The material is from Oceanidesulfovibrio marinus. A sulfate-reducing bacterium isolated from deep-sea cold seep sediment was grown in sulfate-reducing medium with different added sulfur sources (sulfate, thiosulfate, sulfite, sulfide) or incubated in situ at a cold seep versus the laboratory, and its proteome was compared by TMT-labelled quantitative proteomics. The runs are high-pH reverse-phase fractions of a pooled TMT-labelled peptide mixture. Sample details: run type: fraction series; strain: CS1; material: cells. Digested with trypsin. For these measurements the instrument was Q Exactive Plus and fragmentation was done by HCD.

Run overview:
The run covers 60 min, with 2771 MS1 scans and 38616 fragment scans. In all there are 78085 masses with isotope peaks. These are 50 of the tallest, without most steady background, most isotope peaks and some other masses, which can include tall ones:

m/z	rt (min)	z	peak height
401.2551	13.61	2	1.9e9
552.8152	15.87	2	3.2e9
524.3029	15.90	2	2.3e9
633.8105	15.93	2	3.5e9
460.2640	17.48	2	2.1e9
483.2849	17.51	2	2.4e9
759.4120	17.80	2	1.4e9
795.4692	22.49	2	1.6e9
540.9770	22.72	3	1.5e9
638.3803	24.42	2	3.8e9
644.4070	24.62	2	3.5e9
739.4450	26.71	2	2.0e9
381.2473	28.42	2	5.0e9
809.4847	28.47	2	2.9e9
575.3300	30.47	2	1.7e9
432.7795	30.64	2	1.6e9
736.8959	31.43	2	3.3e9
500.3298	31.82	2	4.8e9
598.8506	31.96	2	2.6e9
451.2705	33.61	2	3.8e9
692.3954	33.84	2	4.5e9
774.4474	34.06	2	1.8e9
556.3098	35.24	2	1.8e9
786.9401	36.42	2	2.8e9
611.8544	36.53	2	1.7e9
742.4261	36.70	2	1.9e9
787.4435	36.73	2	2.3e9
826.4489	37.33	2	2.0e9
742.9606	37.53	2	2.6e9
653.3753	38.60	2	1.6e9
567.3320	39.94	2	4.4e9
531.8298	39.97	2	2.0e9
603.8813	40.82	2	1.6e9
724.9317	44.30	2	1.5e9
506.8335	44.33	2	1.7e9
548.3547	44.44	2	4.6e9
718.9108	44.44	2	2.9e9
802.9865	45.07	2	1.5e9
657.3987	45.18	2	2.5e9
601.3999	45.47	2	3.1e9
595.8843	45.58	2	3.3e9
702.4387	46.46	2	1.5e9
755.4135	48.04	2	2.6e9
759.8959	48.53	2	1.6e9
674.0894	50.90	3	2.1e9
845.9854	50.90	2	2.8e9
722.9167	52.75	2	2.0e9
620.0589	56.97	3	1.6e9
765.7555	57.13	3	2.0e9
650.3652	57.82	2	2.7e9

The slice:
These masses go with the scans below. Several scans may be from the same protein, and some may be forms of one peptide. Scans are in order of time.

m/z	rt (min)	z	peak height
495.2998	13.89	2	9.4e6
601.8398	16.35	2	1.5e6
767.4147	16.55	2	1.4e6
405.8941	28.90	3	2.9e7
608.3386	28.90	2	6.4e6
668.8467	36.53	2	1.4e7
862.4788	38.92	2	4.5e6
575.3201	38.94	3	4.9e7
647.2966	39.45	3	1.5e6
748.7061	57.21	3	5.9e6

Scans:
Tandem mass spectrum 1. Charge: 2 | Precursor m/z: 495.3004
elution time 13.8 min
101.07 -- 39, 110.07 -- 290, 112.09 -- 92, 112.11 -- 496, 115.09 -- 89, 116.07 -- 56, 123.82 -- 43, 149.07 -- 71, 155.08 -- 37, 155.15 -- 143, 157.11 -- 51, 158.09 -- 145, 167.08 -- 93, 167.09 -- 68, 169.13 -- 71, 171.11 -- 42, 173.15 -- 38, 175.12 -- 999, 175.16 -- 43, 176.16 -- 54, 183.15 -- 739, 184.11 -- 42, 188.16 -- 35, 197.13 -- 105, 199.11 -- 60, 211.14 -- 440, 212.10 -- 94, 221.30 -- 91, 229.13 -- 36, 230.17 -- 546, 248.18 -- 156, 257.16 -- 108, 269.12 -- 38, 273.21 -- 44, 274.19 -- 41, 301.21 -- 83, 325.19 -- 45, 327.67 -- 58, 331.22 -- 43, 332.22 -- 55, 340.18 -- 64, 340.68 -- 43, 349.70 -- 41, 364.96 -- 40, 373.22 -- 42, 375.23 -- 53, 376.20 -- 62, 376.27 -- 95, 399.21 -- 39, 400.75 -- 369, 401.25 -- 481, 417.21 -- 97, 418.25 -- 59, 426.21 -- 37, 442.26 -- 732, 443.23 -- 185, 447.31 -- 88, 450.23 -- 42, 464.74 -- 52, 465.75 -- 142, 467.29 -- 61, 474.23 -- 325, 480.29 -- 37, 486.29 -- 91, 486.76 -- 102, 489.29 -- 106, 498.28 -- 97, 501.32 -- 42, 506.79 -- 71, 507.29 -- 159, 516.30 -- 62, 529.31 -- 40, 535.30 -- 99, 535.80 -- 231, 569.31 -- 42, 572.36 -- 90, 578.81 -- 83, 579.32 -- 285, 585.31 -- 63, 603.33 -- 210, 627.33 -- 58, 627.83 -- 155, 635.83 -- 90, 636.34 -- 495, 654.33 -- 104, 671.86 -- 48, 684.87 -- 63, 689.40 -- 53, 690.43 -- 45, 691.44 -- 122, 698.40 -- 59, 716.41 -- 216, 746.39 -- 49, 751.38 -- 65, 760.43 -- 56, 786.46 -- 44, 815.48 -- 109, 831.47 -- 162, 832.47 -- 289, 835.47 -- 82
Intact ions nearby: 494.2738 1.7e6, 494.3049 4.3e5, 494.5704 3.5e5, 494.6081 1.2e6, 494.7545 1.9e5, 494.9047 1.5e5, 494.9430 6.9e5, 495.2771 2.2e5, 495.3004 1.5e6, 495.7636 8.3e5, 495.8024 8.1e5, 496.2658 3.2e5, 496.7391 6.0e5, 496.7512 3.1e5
Ranking:
1. [TMT6plex]-ASQSLVR (likely)
Annotation:
| m/z | ion |
|---|---|
| 101.07 | imm. Q |
| 112.09 | imm. R-17 |
| 157.11 | y1-18 |
| 158.09 | y1-17 |
| 175.12 | y1 |
| 230.17 | tag ion |
| 257.16 | y2-17 |
| 273.21 | a1 |
| 274.19 | y2 |
| 301.21 | b1 |
| 486.29 | precursor-18^2 |
| 516.30 | b3 |
| 585.31 | b4-18 |
| 603.33 | b4 |
| 689.40 | y6 |
| 698.40 | b5-18 |
| 716.41 | b5 |
| 815.48 | b6 |

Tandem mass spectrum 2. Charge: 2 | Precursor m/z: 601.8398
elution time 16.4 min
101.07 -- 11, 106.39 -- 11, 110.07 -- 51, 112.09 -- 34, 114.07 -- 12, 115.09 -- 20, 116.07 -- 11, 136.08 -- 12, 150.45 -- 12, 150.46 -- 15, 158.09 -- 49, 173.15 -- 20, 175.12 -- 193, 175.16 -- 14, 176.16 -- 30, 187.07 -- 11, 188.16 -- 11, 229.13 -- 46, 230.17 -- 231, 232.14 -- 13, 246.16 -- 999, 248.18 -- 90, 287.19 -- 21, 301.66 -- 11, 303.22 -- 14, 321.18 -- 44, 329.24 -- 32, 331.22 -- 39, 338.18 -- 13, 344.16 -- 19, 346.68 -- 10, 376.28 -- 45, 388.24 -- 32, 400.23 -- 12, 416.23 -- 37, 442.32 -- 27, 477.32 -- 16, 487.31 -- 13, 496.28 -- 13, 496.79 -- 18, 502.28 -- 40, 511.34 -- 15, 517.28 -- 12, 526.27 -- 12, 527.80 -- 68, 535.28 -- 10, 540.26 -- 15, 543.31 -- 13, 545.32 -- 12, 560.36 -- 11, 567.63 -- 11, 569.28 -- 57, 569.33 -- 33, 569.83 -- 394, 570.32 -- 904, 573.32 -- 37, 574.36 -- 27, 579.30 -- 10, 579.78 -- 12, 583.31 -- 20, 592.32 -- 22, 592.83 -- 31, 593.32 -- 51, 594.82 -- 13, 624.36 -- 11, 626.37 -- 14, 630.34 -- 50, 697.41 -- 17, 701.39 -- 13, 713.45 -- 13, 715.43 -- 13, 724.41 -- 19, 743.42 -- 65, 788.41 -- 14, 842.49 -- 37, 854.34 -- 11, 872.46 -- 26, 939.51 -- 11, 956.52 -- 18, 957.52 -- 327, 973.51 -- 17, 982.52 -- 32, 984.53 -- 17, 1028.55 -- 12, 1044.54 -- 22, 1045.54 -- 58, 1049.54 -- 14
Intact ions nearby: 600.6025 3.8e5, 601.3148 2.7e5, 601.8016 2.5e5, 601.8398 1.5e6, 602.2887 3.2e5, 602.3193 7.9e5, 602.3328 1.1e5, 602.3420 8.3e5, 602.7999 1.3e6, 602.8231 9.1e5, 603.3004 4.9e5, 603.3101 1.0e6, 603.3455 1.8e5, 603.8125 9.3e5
Ranking:
1. [TMT6plex]-TGNAGLVDAR (confident)
Annotation:
| m/z | ion |
|---|---|
| 112.09 | imm. R-17 |
| 158.09 | y1-17 |
| 175.12 | y1 |
| 187.07 | DA internal |
| 229.13 | y2-17 |
| 230.17 | tag ion |
| 246.16 | y2 |
| 303.22 | a1 |
| 331.22 | b1 |
| 344.16 | y3-17 |
| 388.24 | b2 |
| 502.28 | b3 |
| 545.32 | a4 |
| 573.32 | b4 |
| 592.83 | precursor-18^2 |
| 593.32 | precursor-17^2 |
| 630.34 | b5 |
| 701.39 | y7 |
| 715.43 | a6 |
| 743.42 | b6 |
| 842.49 | b7 |
| 872.46 | y9 |
| 939.51 | b8-18 |
| 957.52 | b8 |
| 1028.55 | b9 |

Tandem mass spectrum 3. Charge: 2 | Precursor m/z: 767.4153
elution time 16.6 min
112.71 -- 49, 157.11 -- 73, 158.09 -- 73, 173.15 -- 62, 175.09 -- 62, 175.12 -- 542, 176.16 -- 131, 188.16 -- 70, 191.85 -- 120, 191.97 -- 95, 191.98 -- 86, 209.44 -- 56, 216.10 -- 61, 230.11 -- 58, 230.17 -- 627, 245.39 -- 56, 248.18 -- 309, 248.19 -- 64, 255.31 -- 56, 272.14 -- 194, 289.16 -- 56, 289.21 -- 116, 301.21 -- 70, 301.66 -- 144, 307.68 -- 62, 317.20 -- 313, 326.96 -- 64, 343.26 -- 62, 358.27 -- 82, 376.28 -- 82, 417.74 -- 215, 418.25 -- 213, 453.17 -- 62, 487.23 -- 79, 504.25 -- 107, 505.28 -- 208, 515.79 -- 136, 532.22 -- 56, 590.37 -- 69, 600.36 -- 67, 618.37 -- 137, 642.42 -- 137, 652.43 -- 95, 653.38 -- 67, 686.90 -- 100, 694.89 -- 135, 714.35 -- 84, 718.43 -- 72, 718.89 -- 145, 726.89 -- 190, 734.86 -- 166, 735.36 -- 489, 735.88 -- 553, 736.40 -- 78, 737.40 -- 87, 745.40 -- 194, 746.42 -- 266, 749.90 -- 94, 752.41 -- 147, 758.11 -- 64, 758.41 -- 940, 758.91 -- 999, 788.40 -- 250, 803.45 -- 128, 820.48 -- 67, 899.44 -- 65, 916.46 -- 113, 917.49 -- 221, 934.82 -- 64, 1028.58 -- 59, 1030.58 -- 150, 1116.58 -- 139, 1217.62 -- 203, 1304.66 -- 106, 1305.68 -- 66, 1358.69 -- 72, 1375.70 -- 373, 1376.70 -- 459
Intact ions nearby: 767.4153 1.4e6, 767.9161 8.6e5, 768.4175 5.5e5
Ranking:
1. [TMT6plex]-STSLQGNLSQNR (confident)
Annotation:
| m/z | ion |
|---|---|
| 157.11 | y1-18 |
| 158.09 | y1-17 |
| 175.12 | y1 |
| 216.10 | SQ internal |
| 230.17 | tag ion |
| 272.14 | y2-17 |
| 289.16 | y2 |
| 289.21 | a1 |
| 317.20 | b1 |
| 418.25 | b2 |
| 487.23 | y4-17 |
| 504.25 | y4 |
| 505.28 | b3 |
| 590.37 | a4 |
| 600.36 | b4-18 |
| 618.37 | b4 |
| 714.35 | y6-17 |
| 718.43 | a5 |
| 746.42 | b5 |
| 758.41 | precursor-18^2 |
| 758.91 | precursor-17^2 |
| 788.40 | y7 |
| 803.45 | b6 |
| 899.44 | y8-17 |
| 916.46 | y8 |
| 917.49 | b7 |
| 1030.58 | b8 |
| 1116.58 | y10 |
| 1217.62 | y11 |

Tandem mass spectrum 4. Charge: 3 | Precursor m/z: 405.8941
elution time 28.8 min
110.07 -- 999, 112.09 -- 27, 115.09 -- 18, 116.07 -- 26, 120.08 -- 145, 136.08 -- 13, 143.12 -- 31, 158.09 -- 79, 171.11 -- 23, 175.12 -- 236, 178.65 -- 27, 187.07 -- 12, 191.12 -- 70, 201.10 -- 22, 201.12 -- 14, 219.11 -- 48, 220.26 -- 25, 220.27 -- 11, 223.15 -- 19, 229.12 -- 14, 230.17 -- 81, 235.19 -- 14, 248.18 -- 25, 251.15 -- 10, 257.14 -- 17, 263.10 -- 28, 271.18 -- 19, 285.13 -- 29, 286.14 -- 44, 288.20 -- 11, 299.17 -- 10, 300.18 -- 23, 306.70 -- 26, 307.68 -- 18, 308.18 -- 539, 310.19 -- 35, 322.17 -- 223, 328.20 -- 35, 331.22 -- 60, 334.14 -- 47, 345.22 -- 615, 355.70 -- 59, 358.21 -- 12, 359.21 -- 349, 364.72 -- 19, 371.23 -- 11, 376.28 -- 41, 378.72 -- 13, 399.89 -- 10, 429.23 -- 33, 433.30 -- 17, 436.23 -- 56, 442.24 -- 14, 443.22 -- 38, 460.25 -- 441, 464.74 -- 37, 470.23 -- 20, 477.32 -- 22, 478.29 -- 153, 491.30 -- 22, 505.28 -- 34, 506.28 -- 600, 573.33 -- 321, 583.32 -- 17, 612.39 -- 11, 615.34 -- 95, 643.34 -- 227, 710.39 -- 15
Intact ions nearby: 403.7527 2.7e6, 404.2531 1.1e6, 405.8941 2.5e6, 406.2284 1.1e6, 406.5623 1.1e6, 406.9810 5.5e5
Ranking:
1. [TMT6plex]-EFHIDGIR (confident)
Annotation:
| m/z | ion |
|---|---|
| 110.07 | imm. H |
| 112.09 | imm. R-17 |
| 120.08 | imm. F |
| 143.12 | GI-28 internal |
| 158.09 | y1-17 |
| 171.11 | GI internal |
| 175.12 | y1 |
| 201.12 | ID-28 internal |
| 223.15 | HI-28 internal |
| 229.12 | ID internal |
| 230.17 | tag ion |
| 251.15 | HI internal |
| 257.14 | FH-28 internal |
| 271.18 | y2-17 |
| 285.13 | FH internal |
| 286.14 | IDG internal |
| 288.20 | y2 |
| 322.17 | b3^2 |
| 328.20 | y3-17 |
| 331.22 | a1 |
| 345.22 | y3 |
| 355.70 | y6^2 |
| 359.21 | b1 |
| 378.72 | b4^2 |
| 399.89 | precursor-18^3 |
| 429.23 | y7^2 |
| 436.23 | b5^2 |
| 442.24 | y4-18 |
| 443.22 | y4-17 |
| 460.25 | y4 |
| 464.74 | b6^2 |
| 478.29 | a2 |
| 506.28 | b2 |
| 573.33 | y5 |
| 615.34 | a3 |
| 643.34 | b3 |
| 710.39 | y6 |

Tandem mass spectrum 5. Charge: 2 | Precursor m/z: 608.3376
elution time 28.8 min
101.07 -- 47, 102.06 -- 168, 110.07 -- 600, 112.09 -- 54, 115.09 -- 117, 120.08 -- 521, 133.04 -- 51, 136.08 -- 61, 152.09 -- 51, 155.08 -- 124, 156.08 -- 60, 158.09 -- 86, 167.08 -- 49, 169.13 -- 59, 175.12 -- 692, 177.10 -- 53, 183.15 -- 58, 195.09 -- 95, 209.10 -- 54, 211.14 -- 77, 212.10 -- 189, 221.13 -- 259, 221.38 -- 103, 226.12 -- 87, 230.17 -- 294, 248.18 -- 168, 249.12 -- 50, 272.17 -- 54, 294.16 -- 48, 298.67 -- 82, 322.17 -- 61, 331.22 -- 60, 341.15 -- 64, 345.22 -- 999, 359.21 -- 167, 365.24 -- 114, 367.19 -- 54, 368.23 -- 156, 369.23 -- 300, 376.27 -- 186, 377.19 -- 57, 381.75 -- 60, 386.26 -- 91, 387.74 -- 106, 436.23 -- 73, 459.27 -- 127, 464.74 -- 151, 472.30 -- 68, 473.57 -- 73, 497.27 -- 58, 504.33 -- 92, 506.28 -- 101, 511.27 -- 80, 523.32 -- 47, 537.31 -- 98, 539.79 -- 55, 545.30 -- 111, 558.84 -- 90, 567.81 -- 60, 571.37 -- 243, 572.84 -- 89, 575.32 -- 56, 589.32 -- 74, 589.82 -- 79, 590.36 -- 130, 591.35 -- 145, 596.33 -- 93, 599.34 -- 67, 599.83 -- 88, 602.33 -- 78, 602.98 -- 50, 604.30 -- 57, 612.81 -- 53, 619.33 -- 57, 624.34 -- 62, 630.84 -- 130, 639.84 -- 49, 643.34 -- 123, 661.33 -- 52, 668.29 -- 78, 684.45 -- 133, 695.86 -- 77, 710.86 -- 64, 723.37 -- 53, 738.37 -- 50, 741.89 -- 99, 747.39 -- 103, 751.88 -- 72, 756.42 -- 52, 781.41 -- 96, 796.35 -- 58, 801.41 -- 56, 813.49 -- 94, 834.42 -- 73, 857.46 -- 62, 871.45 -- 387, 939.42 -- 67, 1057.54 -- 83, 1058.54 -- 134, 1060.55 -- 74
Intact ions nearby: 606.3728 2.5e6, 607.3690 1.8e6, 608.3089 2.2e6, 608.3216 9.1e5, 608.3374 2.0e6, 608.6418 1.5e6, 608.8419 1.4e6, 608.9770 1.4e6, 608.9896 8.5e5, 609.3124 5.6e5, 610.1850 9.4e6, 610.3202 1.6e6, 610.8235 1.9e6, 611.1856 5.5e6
Same neutral mass as scan 4, at another charge and at about the same time. The peaks in common include scan 4's b1, b2, b3, b5^2, b6^2, y1 and y3.
Ranking:
1. [TMT6plex]-EFHIDGIR (confident)
Annotation:
| m/z | ion |
|---|---|
| 102.06 | imm. E |
| 110.07 | imm. H |
| 112.09 | imm. R-17 |
| 120.08 | imm. F |
| 158.09 | y1-17 |
| 175.12 | y1 |
| 230.17 | tag ion |
| 331.22 | a1 |
| 345.22 | y3 |
| 359.21 | b1 |
| 436.23 | b5^2 |
| 464.74 | b6^2 |
| 506.28 | b2 |
| 599.34 | precursor-18^2 |
| 599.83 | precursor-17^2 |
| 643.34 | b3 |
| 756.42 | b4 |
| 857.46 | y7 |
| 871.45 | b5 |

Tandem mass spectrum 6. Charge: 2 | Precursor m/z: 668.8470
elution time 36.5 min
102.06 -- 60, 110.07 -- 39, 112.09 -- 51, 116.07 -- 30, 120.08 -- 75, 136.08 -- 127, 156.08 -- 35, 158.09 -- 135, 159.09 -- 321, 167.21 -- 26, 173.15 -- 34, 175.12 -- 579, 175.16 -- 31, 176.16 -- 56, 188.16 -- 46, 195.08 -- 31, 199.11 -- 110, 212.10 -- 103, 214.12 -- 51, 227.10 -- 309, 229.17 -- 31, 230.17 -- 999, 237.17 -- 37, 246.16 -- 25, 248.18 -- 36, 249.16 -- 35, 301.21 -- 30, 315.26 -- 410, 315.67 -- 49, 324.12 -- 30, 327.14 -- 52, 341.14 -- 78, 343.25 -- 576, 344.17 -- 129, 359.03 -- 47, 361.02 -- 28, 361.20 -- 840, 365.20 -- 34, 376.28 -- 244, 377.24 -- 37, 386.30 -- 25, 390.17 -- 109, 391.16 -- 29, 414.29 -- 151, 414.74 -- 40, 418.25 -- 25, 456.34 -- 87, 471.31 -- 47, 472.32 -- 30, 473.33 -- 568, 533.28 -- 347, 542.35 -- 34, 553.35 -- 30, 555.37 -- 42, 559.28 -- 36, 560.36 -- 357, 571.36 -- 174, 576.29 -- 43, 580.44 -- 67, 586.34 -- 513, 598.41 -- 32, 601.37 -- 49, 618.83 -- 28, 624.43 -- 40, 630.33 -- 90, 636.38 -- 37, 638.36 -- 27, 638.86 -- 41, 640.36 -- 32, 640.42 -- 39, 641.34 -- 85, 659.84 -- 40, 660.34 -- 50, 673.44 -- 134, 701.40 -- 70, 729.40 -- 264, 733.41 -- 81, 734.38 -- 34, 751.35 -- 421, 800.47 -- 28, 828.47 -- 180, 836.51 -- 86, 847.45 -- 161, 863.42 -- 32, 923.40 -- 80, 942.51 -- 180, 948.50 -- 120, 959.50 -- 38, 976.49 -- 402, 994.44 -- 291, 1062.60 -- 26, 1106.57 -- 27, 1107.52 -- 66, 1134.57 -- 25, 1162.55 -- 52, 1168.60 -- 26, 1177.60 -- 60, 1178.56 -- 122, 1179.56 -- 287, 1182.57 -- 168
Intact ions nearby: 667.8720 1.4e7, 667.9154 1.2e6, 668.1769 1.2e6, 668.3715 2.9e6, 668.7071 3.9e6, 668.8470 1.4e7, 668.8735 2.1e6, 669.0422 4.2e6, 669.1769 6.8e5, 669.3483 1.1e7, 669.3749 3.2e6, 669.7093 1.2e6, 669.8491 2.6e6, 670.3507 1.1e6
Ranking:
1. [TMT6plex]-IAGDFNEWR (confident)
Annotation:
| m/z | ion |
|---|---|
| 102.06 | imm. E |
| 112.09 | imm. R-17 |
| 120.08 | imm. F |
| 158.09 | y1-17 |
| 159.09 | imm. W |
| 175.12 | y1 |
| 230.17 | tag ion |
| 315.26 | a1 |
| 343.25 | b1 |
| 344.17 | y2-17 |
| 361.20 | y2 |
| 386.30 | a2 |
| 391.16 | FNE internal |
| 414.29 | b2 |
| 471.31 | b3 |
| 586.34 | b4 |
| 659.84 | precursor-18^2 |
| 660.34 | precursor-17^2 |
| 733.41 | b5 |
| 751.35 | y5 |
| 847.45 | b6 |
| 923.40 | y7 |
| 948.50 | a7 |
| 976.49 | b7 |
| 994.44 | y8 |

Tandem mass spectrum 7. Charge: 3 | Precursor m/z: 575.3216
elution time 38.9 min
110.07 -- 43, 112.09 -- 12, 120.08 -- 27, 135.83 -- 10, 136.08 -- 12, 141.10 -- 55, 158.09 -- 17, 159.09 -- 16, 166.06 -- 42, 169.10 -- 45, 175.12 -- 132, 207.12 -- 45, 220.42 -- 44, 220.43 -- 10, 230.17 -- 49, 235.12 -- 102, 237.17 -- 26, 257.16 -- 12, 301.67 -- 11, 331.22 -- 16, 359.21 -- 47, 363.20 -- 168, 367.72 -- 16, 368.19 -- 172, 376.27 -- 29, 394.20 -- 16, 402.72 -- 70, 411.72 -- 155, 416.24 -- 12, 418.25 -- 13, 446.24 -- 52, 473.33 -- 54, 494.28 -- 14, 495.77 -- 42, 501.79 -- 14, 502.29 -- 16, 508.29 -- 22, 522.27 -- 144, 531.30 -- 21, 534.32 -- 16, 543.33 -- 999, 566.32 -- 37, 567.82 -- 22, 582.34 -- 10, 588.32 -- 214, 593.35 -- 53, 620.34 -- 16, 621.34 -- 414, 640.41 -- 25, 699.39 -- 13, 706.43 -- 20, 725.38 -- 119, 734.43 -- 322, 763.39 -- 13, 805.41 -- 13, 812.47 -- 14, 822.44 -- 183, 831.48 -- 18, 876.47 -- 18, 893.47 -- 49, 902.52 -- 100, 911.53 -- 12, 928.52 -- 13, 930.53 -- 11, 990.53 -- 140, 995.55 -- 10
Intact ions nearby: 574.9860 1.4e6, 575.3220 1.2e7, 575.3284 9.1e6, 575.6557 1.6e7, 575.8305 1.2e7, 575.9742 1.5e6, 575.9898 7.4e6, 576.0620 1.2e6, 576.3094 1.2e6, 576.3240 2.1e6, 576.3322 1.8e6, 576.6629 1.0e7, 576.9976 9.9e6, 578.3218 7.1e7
Ranking:
1. [TMT6plex]-EYVIPAPHGGLWR (confident)
Annotation:
| m/z | ion |
|---|---|
| 110.07 | imm. H |
| 112.09 | imm. R-17 |
| 136.08 | imm. Y |
| 141.10 | PA-28 internal |
| 158.09 | y1-17 |
| 159.09 | imm. W |
| 169.10 | PA internal |
| 175.12 | y1 |
| 207.12 | PH-28 internal |
| 230.17 | tag ion |
| 235.12 | PH internal |
| 331.22 | a1 |
| 359.21 | b1 |
| 363.20 | y6^2 |
| 411.72 | y7^2 |
| 494.28 | a2 |
| 495.77 | y9^2 |
| 522.27 | b2 |
| 531.30 | y4 |
| 588.32 | y5 |
| 593.35 | a3 |
| 621.34 | b3 |
| 706.43 | a4 |
| 725.38 | y6 |
| 734.43 | b4 |
| 805.41 | y7-17 |
| 822.44 | y7 |
| 831.48 | b5 |
| 893.47 | y8 |
| 902.52 | b6 |
| 990.53 | y9 |

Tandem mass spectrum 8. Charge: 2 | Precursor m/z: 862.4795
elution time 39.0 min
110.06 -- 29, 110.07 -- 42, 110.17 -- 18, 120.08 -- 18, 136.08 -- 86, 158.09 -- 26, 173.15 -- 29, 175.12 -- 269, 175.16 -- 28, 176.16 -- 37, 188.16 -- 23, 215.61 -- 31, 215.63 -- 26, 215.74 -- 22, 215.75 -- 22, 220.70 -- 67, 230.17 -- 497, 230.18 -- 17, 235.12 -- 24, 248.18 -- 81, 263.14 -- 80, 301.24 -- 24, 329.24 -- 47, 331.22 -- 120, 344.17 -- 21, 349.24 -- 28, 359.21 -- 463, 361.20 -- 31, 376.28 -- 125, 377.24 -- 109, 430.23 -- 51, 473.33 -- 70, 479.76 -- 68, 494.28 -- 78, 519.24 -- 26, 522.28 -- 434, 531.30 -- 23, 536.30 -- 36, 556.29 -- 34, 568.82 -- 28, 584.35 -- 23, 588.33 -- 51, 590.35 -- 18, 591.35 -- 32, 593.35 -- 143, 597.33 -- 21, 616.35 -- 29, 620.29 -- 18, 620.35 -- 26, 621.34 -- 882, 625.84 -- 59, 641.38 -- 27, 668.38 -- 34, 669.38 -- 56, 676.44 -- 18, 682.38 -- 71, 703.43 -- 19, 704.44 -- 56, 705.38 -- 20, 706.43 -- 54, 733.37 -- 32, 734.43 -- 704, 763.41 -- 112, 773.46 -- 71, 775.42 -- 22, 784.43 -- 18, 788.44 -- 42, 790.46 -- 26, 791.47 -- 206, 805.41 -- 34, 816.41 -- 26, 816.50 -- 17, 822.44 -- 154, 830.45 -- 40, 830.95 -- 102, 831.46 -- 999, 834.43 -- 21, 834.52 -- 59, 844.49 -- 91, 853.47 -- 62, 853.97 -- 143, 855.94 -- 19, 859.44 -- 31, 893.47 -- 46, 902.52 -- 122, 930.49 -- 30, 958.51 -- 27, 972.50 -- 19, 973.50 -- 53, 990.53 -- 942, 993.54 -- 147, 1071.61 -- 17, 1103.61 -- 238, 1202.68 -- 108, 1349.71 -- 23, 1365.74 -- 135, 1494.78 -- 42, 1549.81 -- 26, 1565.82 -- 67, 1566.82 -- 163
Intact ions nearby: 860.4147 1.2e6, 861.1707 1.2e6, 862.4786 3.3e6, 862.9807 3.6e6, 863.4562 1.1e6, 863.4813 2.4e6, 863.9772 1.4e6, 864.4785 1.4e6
Same neutral mass as scan 7, at another charge and at about the same time. Recurring here: that scan's b4, b6, y1, y4, y5, y7, y8 and y9.
Ranking:
1. [TMT6plex]-EYVIPAPHGGLWR (confident)
Annotation:
| m/z | ion |
|---|---|
| 110.07 | imm. H |
| 136.08 | imm. Y |
| 158.09 | y1-17 |
| 175.12 | y1 |
| 230.17 | tag ion |
| 235.12 | PH internal |
| 263.14 | YV internal |
| 331.22 | a1 |
| 344.17 | y2-17 |
| 359.21 | b1 |
| 361.20 | y2 |
| 494.28 | a2 |
| 522.28 | b2 |
| 531.30 | y4 |
| 568.82 | b8^2 |
| 588.33 | y5 |
| 593.35 | a3 |
| 597.33 | b9^2 |
| 621.34 | b3 |
| 625.84 | b10^2 |
| 682.38 | b11^2 |
| 706.43 | a4 |
| 734.43 | b4 |
| 775.42 | b12^2 |
| 805.41 | y7-17 |
| 822.44 | y7 |
| 853.47 | precursor-18^2 |
| 853.97 | precursor-17^2 |
| 893.47 | y8 |
| 902.52 | b6 |
| 973.50 | y9-17 |
| 990.53 | y9 |
| 1103.61 | y10 |
| 1202.68 | y11 |
| 1365.74 | y12 |

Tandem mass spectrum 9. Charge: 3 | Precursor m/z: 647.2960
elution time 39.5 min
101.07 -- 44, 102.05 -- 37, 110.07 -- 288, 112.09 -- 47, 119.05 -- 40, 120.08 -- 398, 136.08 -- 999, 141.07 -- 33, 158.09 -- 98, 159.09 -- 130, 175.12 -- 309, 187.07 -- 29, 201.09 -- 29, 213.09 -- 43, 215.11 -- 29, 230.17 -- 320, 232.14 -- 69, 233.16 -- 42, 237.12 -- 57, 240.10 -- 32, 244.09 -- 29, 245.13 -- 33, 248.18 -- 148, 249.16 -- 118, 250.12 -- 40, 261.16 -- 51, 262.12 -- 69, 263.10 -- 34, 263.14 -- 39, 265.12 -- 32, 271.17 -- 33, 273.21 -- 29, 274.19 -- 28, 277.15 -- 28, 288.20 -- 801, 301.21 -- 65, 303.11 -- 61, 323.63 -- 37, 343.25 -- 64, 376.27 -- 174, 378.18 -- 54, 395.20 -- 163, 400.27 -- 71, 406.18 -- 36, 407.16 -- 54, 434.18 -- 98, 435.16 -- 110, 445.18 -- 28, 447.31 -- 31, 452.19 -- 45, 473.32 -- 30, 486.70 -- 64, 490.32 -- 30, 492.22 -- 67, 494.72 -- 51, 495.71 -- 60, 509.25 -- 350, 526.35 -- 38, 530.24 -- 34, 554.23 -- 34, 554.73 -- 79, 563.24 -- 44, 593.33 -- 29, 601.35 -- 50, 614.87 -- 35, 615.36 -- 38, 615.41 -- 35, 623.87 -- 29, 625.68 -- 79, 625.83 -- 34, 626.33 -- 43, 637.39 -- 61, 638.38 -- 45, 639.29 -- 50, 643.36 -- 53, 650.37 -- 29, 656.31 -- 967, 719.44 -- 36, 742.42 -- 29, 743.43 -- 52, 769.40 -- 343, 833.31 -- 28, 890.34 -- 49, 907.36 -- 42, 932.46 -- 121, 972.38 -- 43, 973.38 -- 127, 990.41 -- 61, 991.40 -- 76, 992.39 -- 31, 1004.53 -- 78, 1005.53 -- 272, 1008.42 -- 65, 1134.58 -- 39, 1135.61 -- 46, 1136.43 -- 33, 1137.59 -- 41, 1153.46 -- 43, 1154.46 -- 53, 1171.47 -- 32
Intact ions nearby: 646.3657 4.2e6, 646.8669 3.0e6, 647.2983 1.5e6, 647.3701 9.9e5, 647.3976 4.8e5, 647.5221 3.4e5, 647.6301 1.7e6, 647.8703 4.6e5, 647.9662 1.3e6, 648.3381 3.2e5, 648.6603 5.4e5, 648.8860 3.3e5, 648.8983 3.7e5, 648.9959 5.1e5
Ranking:
1. QGEHPDWGTYIFNYGR (confident)
Annotation:
| m/z | ion |
|---|---|
| 101.07 | a1 |
| 102.05 | imm. E |
| 110.07 | imm. H |
| 112.09 | imm. R-17 |
| 120.08 | imm. F |
| 136.08 | imm. Y |
| 158.09 | a2 |
| 159.09 | imm. W |
| 175.12 | y1 |
| 187.07 | GE internal |
| 213.09 | PD internal |
| 215.11 | y2-17 |
| 232.14 | y2 |
| 233.16 | IF-28 internal |
| 237.12 | TY-28 internal |
| 249.16 | YI-28 internal |
| 261.16 | IF internal |
| 262.12 | FN internal |
| 265.12 | TY internal |
| 277.15 | YI internal |
| 323.63 | b6-18^2 |
| 378.18 | y3-17 |
| 395.20 | y3 |
| 434.18 | b4-18 |
| 435.16 | b4-17 |
| 445.18 | b8-18^2 |
| 452.19 | b4 |
| 492.22 | y4-17 |
| 495.71 | b9-18^2 |
| 509.25 | y4 |
| 639.29 | y5-17 |
| 656.31 | y5 |
| 769.40 | y6 |
| 833.31 | b7-17 |
| 890.34 | b8-17 |
| 932.46 | y7 |
| 990.41 | b9-18 |
| 991.40 | b9-17 |
| 1008.42 | b9 |
| 1154.46 | b10-17 |

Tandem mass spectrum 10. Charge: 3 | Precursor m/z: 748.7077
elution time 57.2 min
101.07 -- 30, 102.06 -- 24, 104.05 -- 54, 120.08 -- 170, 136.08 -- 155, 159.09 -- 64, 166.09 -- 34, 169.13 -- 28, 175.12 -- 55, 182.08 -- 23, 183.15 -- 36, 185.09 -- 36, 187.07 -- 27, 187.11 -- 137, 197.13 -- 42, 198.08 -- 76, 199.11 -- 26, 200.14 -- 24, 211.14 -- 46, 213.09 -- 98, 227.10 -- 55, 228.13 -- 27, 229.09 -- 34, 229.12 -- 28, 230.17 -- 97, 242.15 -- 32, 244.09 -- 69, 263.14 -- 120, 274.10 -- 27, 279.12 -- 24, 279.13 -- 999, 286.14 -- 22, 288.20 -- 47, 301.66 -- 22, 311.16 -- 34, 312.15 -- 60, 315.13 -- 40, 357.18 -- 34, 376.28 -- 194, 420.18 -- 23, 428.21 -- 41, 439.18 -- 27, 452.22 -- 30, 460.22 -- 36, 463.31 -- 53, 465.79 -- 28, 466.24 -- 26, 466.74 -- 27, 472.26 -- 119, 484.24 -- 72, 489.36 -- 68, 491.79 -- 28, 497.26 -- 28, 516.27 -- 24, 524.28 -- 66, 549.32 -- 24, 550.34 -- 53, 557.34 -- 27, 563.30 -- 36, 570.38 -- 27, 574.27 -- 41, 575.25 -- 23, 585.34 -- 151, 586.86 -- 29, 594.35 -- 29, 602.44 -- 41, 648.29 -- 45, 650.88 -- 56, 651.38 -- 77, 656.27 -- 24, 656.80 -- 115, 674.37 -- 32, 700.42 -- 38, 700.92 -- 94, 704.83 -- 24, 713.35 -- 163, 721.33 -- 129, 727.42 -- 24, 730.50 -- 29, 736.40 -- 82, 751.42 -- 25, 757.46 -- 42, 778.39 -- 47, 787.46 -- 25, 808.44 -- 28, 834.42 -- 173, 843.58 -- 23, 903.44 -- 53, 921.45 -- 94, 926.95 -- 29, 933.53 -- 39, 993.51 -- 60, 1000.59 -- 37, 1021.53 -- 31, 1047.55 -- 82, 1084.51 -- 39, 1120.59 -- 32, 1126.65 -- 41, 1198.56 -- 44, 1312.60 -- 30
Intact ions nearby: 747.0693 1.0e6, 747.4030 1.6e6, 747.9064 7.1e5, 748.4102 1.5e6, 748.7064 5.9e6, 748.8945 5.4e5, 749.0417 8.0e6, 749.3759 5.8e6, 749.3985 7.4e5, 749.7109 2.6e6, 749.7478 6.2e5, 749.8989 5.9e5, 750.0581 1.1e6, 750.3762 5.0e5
Ranking:
1. [TMT6plex]-DDGGFLSYNNLADQLIPY (confident)
Annotation:
| m/z | ion |
|---|---|
| 101.07 | imm. Q |
| 120.08 | imm. F |
| 136.08 | imm. Y |
| 182.08 | y1 |
| 230.17 | tag ion |
| 279.13 | y2 |
| 315.13 | ADQ internal |
| 357.18 | DQL internal |
| 428.21 | LADQ internal |
| 460.22 | b2 |
| 574.27 | b4 |
| 721.33 | b5 |
| 834.42 | b6 |
| 903.44 | b7-18 |
| 921.45 | b7 |
| 1084.51 | b8 |
| 1198.56 | b9 |
| 1312.60 | b10 |

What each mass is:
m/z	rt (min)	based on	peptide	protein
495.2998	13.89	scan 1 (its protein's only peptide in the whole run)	[TMT6plex]-ASQSLVR (uncertain)	GAF domain-containing protein (A0ABX6NGT8), if the peptide is right (rests on one peptide)
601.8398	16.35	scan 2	[TMT6plex]-TGNAGLVDAR	glgB
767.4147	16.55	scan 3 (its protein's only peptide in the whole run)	[TMT6plex]-STSLQGNLSQNR	DEAD/DEAH box helicase (A0ABX6NKZ1) (rests on one peptide)
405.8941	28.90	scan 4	[TMT6plex]-EFHIDGIR	glgB
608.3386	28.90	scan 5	[TMT6plex]-EFHIDGIR	glgB
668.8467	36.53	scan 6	[TMT6plex]-IAGDFNEWR	glgB
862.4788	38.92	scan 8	[TMT6plex]-EYVIPAPHGGLWR	glgB
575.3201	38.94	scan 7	[TMT6plex]-EYVIPAPHGGLWR	glgB
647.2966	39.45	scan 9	QGEHPDWGTYIFNYGR	glgB
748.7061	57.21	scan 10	[TMT6plex]-DDGGFLSYNNLADQLIPY	glgB

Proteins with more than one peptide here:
- Scans 2, 4, 5, 6, 7, 8, 9 and 10: 6 peptides of 1,4-alpha-glucan branching enzyme GlgB (glgB, A0A6P1ZLC7). These scans cover residues 56-64, 166-183, 272-287, 304-311, 583-595 and 610-619 of its 644 residues.